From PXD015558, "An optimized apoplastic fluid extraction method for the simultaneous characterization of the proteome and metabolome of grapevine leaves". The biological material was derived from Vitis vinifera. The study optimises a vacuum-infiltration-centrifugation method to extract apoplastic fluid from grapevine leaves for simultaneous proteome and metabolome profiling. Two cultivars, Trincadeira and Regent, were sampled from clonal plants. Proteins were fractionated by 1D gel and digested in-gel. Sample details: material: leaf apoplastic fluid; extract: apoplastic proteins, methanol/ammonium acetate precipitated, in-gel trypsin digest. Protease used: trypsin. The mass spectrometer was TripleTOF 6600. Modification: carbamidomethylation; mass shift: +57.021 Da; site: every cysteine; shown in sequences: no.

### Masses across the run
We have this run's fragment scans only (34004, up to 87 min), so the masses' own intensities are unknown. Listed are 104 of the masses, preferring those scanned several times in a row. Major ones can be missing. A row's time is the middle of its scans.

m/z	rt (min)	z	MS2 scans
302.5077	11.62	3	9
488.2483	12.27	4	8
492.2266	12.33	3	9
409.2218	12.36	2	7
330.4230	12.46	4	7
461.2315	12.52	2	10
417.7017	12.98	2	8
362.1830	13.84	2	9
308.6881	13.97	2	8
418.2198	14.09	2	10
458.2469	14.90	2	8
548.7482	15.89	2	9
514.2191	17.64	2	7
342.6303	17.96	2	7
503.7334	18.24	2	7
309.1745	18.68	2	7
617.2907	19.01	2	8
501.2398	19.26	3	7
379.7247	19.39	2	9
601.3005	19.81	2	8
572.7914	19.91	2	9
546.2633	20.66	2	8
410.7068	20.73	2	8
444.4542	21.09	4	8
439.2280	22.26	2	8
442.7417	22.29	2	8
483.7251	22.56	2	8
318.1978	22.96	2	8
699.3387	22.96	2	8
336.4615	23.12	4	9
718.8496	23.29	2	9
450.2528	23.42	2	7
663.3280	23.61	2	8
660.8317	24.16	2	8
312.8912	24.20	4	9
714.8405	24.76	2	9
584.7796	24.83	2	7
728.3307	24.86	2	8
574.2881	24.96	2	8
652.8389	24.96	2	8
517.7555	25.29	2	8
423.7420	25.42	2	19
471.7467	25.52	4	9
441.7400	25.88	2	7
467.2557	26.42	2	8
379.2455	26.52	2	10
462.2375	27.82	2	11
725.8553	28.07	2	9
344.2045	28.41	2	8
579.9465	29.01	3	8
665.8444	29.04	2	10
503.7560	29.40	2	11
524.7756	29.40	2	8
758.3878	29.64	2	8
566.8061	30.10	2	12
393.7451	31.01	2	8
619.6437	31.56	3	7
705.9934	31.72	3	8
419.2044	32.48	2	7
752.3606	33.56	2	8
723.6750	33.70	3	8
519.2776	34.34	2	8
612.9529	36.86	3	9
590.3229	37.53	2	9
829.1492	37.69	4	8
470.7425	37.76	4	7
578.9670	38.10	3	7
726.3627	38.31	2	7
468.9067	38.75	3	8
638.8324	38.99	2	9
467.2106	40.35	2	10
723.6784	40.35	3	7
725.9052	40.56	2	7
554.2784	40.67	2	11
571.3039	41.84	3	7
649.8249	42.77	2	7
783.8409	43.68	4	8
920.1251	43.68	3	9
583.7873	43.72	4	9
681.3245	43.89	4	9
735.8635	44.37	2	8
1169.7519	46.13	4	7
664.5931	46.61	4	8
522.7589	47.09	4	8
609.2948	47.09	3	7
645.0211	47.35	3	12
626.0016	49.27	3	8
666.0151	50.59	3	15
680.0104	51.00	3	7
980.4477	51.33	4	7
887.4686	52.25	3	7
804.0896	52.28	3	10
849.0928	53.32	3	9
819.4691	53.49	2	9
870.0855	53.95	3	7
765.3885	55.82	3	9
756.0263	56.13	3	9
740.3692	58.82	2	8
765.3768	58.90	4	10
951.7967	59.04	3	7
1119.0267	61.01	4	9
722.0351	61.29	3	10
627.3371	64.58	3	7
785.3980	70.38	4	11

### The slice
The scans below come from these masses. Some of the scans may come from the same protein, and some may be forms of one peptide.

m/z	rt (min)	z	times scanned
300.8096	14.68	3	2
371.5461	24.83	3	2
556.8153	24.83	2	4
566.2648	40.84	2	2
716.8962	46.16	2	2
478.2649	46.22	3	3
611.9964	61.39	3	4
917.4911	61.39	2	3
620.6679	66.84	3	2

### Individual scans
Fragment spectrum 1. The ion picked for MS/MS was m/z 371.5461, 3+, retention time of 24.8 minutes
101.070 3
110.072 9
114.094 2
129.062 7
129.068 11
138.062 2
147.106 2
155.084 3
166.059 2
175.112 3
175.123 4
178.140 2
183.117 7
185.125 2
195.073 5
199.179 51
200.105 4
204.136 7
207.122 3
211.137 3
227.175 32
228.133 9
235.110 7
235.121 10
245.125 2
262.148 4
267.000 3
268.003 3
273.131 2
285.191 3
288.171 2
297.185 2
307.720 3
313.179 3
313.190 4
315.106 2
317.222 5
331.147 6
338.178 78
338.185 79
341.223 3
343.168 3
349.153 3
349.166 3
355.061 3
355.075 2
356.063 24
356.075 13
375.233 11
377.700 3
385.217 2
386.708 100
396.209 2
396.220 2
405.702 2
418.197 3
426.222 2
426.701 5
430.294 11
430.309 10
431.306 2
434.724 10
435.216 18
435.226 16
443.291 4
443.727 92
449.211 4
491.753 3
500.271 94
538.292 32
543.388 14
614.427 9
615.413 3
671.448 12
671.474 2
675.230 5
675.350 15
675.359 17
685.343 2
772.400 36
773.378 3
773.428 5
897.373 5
ID: ILNPHYLSR [99%]
Peaks accounted for: 175.12 (y1) | 262.15 (y2) | 375.23 (y3) | 538.29 (y4) | 675.36 (y5) | 338.19 (y5(2+)) | 772.40 (y6) | 386.71 (y6(2+)) | 443.73 (y7(2+)) | 500.27 (y8(2+)) | 227.18 (b2) | 341.22 (b3) | 288.17 (b5(2+)) | 245.13 (y2-17) | 377.70 (y6-18(2+)) | 434.72 (y7-18(2+)) | 435.22 (y7-17(2+)) | 491.75 (y8-17(2+)) | 199.18 (a2) | 207.12 (int. PH-28) | 228.13 (int. LN) | 235.12 (int. PH) | 349.17 (int. NPH) | 110.07 (H immonium)

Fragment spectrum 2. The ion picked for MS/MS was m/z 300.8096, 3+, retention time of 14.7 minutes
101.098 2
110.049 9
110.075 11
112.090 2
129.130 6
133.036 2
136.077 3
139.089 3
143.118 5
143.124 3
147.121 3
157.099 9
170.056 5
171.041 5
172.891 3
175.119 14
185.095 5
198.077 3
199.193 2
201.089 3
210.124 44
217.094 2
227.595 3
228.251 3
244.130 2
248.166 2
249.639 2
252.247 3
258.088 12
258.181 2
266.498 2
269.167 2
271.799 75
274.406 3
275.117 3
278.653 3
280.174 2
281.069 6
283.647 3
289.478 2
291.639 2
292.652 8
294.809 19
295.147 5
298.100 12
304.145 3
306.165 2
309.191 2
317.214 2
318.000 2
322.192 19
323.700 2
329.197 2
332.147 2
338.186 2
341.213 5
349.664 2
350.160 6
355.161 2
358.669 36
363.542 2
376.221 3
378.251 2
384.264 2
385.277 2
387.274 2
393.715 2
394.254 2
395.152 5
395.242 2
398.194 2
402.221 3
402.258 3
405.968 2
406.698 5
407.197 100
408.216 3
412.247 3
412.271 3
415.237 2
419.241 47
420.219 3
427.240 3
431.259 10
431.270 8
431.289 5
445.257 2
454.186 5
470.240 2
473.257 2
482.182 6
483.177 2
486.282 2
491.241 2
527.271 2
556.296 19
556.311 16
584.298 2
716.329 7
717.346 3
ID: SPCHPFR [99%]
Peaks accounted for: 175.12 (y1) | 322.19 (y2) | 419.24 (y3) | 210.12 (y3(2+)) | 556.30 (y4) | 278.65 (y4(2+)) | 716.33 (y5) | 358.67 (y5(2+)) | 407.20 (y6(2+)) | 271.80 (y6(3+)) | 185.10 (b2) | 482.18 (b4) | 402.22 (y3-17) | 350.16 (y5-17(2+)) | 157.10 (a2) | 454.19 (a4) | 294.81 (p-18(3+)) | 258.09 (int. PC) | 298.10 (int. CH) | 395.15 (int. PCH) | 112.09 (R-17 immonium) | 295.15 (p-18(3+) M+1)

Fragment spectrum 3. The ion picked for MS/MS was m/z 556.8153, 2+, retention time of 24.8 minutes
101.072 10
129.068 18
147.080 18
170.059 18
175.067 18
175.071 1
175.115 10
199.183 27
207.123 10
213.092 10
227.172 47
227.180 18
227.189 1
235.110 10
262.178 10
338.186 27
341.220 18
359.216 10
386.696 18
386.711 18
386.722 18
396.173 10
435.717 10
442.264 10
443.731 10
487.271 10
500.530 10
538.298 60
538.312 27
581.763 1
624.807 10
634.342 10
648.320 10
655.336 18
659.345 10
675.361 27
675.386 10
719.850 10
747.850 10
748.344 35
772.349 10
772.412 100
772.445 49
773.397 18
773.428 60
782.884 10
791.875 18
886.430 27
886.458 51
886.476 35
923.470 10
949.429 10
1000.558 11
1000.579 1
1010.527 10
The same neutral mass as scan 1, in a different charge state and at about the same time. Shared peaks include that scan's b3, y4, y5, y5(2+), y6, y6(2+) and y7(2+).
ID: ILNPHYLSR [99%]
Peaks accounted for: 538.30 (y4) | 675.36 (y5) | 338.19 (y5(2+)) | 772.41 (y6) | 386.71 (y6(2+)) | 886.46 (y7) | 443.73 (y7(2+)) | 341.22 (b3) | 199.18 (a2) | 773.43 (y6 M+1)

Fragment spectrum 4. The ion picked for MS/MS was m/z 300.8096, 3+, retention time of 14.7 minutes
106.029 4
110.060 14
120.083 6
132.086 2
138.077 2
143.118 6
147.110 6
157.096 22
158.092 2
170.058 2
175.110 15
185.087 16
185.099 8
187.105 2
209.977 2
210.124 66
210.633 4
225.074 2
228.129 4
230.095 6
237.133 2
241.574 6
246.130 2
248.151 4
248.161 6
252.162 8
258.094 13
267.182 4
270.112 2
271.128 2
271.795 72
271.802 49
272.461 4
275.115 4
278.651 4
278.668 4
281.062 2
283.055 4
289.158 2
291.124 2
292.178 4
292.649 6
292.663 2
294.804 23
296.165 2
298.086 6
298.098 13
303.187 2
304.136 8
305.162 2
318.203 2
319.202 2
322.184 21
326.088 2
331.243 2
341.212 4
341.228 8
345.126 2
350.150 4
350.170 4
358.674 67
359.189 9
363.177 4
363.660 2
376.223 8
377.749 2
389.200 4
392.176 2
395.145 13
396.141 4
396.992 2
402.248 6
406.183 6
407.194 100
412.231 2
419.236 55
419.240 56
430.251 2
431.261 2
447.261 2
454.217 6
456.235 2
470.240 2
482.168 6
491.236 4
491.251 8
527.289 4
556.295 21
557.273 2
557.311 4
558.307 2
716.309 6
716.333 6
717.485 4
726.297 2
The same precursor as scan 2 and at about the same time. The peaks in common include that scan's y3, y3(2+), y4, y4(2+), y5, y5(2+), y6(2+) and y6(3+).
ID: SPCHPFR [99%]
Peaks accounted for: 322.18 (y2) | 419.24 (y3) | 210.12 (y3(2+)) | 556.30 (y4) | 278.65 (y4(2+)) | 716.33 (y5) | 358.67 (y5(2+)) | 407.19 (y6(2+)) | 271.80 (y6(3+)) | 185.09 (b2) | 345.13 (b3) | 482.17 (b4) | 726.30 (b6) | 363.66 (b6(2+)) | 158.09 (y1-17) | 305.16 (y2-17) | 350.15 (y5-17(2+)) | 157.10 (a2) | 294.80 (p-18(3+)) | 230.10 (int. PC-28) | 258.09 (int. PC) | 298.10 (int. CH) | 395.15 (int. PCH) | 120.08 (F immonium) | 396.14 (int. PCH M+1)

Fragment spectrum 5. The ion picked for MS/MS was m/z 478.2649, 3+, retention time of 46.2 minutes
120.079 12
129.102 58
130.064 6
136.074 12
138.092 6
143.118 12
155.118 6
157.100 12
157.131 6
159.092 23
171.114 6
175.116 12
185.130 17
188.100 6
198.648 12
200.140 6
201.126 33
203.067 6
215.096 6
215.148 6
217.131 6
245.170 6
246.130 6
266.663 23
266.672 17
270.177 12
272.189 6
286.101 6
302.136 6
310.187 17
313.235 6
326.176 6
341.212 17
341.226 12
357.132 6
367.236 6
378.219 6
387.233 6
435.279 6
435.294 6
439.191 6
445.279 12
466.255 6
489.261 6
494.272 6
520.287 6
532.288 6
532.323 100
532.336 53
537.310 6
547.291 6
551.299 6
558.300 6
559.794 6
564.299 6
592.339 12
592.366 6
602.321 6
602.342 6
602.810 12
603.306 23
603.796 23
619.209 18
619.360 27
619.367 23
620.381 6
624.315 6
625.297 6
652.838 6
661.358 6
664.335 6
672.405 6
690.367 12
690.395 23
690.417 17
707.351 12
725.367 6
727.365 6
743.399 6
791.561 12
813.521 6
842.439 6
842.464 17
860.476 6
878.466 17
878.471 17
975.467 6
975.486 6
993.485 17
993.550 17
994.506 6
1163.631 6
ID: GVLAVDSTASPFLR [99%]
Peaks accounted for: 175.12 (y1) | 435.28 (y3) | 532.32 (y4) | 266.66 (y4(2+)) | 619.36 (y5) | 310.19 (y5(2+)) | 690.40 (y6) | 878.47 (y8) | 993.49 (y9) | 1163.63 (y11) | 157.10 (b2) | 270.18 (b3) | 341.21 (b4) | 743.40 (b8) | 602.32 (y5-17) | 672.41 (y6-18) | 387.23 (y7-18(2+)) | 860.48 (y8-18) | 975.49 (y9-18) | 537.31 (b6-18) | 624.32 (b7-18) | 725.37 (b8-18) | 129.10 (a2) | 302.14 (int. VDS) | 120.08 (F immonium)

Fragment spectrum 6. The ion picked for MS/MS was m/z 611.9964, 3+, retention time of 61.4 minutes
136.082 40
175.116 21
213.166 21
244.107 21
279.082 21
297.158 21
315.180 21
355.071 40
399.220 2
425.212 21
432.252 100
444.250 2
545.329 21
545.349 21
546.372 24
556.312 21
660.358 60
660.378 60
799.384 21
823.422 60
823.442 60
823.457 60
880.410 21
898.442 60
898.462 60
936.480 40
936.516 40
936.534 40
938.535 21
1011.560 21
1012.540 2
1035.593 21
ID: IGGSLQDQVLYDIGSLR [99%]
Peaks accounted for: 175.12 (y1) | 432.25 (y4) | 545.35 (y5) | 660.36 (y6) | 823.42 (y7) | 936.52 (y8) | 1035.59 (y9) | 556.31 (b6) | 799.38 (b8) | 898.46 (b9) | 1011.56 (b10) | 297.16 (b4-18)

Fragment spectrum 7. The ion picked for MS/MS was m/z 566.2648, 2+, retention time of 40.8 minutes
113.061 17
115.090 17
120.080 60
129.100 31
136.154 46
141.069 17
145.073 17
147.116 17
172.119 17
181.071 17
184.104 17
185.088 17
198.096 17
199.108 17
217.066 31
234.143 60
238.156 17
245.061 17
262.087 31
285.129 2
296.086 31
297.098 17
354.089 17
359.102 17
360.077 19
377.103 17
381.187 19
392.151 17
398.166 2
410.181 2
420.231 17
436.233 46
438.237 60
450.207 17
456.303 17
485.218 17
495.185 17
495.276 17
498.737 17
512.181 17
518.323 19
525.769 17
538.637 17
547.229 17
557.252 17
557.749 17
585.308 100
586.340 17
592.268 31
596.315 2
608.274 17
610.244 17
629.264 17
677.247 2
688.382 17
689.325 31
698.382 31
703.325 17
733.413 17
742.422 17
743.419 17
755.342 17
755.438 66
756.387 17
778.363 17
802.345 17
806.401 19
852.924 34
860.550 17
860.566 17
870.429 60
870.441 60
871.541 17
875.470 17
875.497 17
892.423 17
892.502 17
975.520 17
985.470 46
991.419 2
ID: M[Oxidation]NDGLFGFSK [99%]
Peaks accounted for: 147.12 (y1) | 234.14 (y2) | 438.24 (y4) | 585.31 (y5) | 698.38 (y6) | 755.44 (y7) | 870.44 (y8) | 262.09 (b2) | 377.10 (b3) | 547.23 (b5) | 129.10 (y1-18) | 420.23 (y4-18) | 245.06 (b2-17) | 359.10 (b3-18) | 360.08 (b3-17) | 677.25 (b6-17) | 557.25 (p-18(2+)) | 557.75 (p-17(2+)) | 120.08 (F immonium)

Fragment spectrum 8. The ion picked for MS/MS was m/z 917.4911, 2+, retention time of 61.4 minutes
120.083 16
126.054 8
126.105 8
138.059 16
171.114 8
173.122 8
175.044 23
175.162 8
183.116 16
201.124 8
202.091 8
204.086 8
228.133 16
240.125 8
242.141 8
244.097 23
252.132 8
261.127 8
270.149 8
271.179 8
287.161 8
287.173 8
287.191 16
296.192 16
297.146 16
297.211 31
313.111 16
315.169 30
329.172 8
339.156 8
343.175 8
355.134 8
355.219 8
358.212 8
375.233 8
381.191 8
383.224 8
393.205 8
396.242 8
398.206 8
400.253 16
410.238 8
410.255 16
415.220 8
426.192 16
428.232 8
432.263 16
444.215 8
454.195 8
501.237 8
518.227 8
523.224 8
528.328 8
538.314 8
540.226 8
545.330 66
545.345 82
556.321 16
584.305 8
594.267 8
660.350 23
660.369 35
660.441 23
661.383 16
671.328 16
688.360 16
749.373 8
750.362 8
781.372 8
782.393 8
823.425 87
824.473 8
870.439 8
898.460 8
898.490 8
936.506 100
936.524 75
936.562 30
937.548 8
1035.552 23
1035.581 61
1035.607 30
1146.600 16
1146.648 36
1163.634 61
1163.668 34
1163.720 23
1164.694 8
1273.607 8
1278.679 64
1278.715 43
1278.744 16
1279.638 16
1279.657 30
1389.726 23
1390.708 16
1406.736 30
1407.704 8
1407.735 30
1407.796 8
Same neutral mass as scan 6, at another charge and at about the same time. Shared peaks include that scan's b6, b9, y4, y5, y6, y7, y8 and y9.
ID: IGGSLQDQVLYDIGSLR [99%]
Peaks accounted for: 375.23 (y3) | 432.26 (y4) | 545.35 (y5) | 660.37 (y6) | 823.43 (y7) | 936.51 (y8) | 1035.58 (y9) | 1163.63 (y10) | 1278.68 (y11) | 1406.74 (y12) | 171.11 (b2) | 228.13 (b3) | 315.17 (b4) | 556.32 (b6) | 671.33 (b7) | 898.46 (b9) | 271.18 (y2-17) | 358.21 (y3-17) | 415.22 (y4-17) | 528.33 (y5-17) | 1146.60 (y10-17) | 1389.73 (y12-17) | 297.15 (b4-18) | 410.24 (b5-18) | 538.31 (b6-18) | 781.37 (b8-18) | 782.39 (b8-17) | 287.17 (a4) | 183.12 (int. SL-18) | 201.12 (int. SL) | 244.10 (int. QD) | 444.22 (int. SLQD) | 661.38 (y6 M+1) | 1390.71 (y12-17 M+1) | 1407.74 (y12 M+1)

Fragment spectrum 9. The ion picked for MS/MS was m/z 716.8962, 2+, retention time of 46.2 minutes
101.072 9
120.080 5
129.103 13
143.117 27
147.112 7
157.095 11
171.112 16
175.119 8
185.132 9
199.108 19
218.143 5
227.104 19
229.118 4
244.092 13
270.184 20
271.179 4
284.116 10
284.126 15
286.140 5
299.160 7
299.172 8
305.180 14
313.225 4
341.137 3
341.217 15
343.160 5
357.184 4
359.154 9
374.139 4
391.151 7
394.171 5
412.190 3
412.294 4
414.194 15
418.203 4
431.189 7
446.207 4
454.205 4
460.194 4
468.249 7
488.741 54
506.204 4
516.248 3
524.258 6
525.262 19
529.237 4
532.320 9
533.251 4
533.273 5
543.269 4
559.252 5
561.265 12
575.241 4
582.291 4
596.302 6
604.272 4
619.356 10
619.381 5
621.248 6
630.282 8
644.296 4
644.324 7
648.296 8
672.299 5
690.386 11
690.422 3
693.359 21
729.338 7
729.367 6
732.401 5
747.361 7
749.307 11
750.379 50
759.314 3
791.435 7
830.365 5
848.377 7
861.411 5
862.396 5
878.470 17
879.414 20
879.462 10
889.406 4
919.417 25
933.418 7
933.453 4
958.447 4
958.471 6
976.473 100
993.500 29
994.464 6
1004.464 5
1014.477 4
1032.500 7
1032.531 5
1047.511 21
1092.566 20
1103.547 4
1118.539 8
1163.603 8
Same neutral mass as scan 5, in a different charge state and at about the same time. Shared peaks include that scan's b3, b4, y1, y4, y5, y6, y8 and y9.
ID: GVLAVDSTASPFLR [99%]
Peaks accounted for: 175.12 (y1) | 532.32 (y4) | 619.36 (y5) | 690.39 (y6) | 791.44 (y7) | 878.47 (y8) | 993.50 (y9) | 1092.57 (y10) | 1163.60 (y11) | 582.29 (y11(2+)) | 157.10 (b2) | 270.18 (b3) | 341.22 (b4) | 271.18 (y2-17) | 976.47 (y9-17) | 488.74 (y9-17(2+)) | 129.10 (a2) | 313.23 (a4) | 286.14 (int. AVD) | 120.08 (F immonium) | 879.46 (y8 M+1)

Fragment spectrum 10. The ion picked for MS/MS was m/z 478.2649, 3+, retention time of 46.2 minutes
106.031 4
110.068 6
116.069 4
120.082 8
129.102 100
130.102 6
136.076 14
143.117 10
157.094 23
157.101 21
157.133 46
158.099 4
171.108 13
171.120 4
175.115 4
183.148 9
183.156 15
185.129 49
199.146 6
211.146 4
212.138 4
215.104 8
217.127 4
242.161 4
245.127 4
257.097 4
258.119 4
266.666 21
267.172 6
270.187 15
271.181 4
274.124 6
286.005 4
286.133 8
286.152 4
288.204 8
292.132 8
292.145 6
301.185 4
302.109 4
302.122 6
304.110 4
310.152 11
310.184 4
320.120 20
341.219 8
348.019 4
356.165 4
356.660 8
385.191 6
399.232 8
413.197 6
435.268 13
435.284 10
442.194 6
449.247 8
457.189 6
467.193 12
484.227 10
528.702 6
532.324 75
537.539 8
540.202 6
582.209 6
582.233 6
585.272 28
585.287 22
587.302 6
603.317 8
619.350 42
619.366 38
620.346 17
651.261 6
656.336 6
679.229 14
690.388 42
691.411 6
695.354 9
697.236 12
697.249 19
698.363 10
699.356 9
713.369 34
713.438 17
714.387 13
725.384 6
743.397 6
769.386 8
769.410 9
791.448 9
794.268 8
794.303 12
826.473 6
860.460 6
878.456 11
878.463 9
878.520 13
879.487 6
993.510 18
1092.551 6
Same precursor as scan 5 and at about the same time. Shared peaks include scan 5's y1, y3, y4, y4(2+), y5, y5(2+), y6 and y8.
ID: GVLAVDSTASPFLR [99%]
Peaks accounted for: 175.12 (y1) | 288.20 (y2) | 435.27 (y3) | 532.32 (y4) | 266.67 (y4(2+)) | 619.35 (y5) | 310.18 (y5(2+)) | 690.39 (y6) | 791.45 (y7) | 878.46 (y8) | 993.51 (y9) | 1092.55 (y10) | 157.09 (b2) | 270.19 (b3) | 341.22 (b4) | 743.40 (b8) | 271.18 (y2-17) | 301.19 (y5-18(2+)) | 860.46 (y8-18) | 725.38 (b8-18) | 129.10 (a2) | 304.11 (int. DST) | 120.08 (F immonium) | 158.10 (b2 M+1) | 267.17 (y4(2+) M+1) | 620.35 (y5 M+1)

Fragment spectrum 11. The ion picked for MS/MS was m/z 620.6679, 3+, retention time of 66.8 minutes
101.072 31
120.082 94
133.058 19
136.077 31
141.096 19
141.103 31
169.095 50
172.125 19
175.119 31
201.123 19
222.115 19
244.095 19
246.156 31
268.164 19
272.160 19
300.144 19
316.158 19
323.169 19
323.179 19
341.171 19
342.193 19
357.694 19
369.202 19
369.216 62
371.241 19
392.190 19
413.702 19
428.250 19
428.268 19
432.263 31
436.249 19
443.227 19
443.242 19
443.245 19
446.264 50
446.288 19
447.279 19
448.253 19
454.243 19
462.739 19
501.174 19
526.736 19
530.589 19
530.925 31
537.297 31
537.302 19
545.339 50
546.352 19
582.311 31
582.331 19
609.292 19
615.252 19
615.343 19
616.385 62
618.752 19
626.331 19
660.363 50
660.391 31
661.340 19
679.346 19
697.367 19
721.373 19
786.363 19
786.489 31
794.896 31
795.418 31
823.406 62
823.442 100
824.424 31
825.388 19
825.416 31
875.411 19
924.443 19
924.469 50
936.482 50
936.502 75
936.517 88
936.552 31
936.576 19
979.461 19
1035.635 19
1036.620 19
Against scan 8, the neutral mass is about 26.01 Da heavier. Recurring here: that scan's y4, y5, y6, y7 and y8. Shifted by that mass: that scan's b6 to 582.33, b9 to 924.47.
ID: [Delta:H(2)C(2)]-IGGSLQDQVLYDIGSLR [65%]
Peaks accounted for: 175.12 (y1) | 432.26 (y4) | 545.34 (y5) | 660.36 (y6) | 823.44 (y7) | 936.52 (y8) | 341.17 (b4) | 582.33 (b6) | 697.37 (b7) | 825.42 (b8) | 924.47 (b9) | 794.90 (y14-18(2+)) | 795.42 (y14-17(2+)) | 323.17 (b4-18) | 436.25 (b5-18) | 679.35 (b7-18) | 101.07 (Q immonium) | 136.08 (Y immonium) | 546.35 (y5 M+1)

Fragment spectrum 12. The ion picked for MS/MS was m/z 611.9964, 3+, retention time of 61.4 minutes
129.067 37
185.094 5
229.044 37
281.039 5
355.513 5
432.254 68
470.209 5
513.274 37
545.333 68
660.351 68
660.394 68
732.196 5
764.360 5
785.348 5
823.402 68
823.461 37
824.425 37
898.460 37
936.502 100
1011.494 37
The same precursor as scan 6 and at about the same time. The peaks in common include scan 6's b9, y4, y6, y7 and y8.
ID: IGGSLQDQVLYDIGSLR [90%]
Peaks accounted for: 432.25 (y4) | 545.33 (y5) | 660.35 (y6) | 823.40 (y7) | 936.50 (y8) | 898.46 (b9) | 1011.49 (b10)

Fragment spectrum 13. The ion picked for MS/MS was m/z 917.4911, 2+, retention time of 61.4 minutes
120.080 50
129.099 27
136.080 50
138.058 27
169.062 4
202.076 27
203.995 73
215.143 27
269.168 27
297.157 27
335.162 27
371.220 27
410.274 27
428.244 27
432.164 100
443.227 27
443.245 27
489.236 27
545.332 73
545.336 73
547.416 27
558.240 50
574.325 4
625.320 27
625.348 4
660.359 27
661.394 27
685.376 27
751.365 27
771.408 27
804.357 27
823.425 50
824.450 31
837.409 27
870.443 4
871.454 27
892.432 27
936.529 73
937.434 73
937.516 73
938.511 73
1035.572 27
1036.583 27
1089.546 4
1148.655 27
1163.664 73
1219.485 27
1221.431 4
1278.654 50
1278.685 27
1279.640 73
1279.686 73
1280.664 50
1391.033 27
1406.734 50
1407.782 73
The same precursor as scan 8 and at about the same time. Shared peaks include that scan's y5, y6, y7, y9, y11 and y12.
ID: IGGSLQDQVLYDIGSLR [99%]
Peaks accounted for: 545.34 (y5) | 660.36 (y6) | 823.43 (y7) | 936.53 (y8) | 1035.57 (y9) | 1163.66 (y10) | 1278.65 (y11) | 1406.73 (y12) | 428.24 (b5) | 297.16 (b4-18) | 371.22 (int. IGSL) | 1036.58 (y9 M+1) | 1279.64 (y11 M+1) | 1280.66 (y11 M+2)

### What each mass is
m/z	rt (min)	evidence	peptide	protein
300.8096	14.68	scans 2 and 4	SPCHPFR	Heparanase-like protein 1 (A0A438HFU8)
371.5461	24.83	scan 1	ILNPHYLSR	Heparanase-like protein 1 (A0A438HFU8)
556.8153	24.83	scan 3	ILNPHYLSR	Heparanase-like protein 1 (A0A438HFU8)
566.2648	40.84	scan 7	M[Oxidation]NDGLFGFSK	Heparanase-like protein 1 (A0A438HFU8)
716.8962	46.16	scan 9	GVLAVDSTASPFLR	Heparanase-like protein 1 (A0A438HFU8)
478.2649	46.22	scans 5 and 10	GVLAVDSTASPFLR	Heparanase-like protein 1 (A0A438HFU8)
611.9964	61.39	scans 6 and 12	IGGSLQDQVLYDIGSLR	Heparanase-like protein 1 (A0A438HFU8)
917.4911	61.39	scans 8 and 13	IGGSLQDQVLYDIGSLR	Heparanase-like protein 1 (A0A438HFU8)
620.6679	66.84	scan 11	[Delta:H(2)C(2)]-IGGSLQDQVLYDIGSLR (uncertain)	Heparanase-like protein 1 (A0A438HFU8), if the peptide is right

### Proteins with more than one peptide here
- Scans 1, 2, 3, 4, 5, 6, 7, 8, 9, 10, 12 and 13: 5 peptides of Heparanase-like protein 1 (VvCHDp001098_0, A0A438HFU8). These scans cover residues 91-114, 116-125, 370-378 and 470-483 of its 621 residues. Scan 11 may belong here too.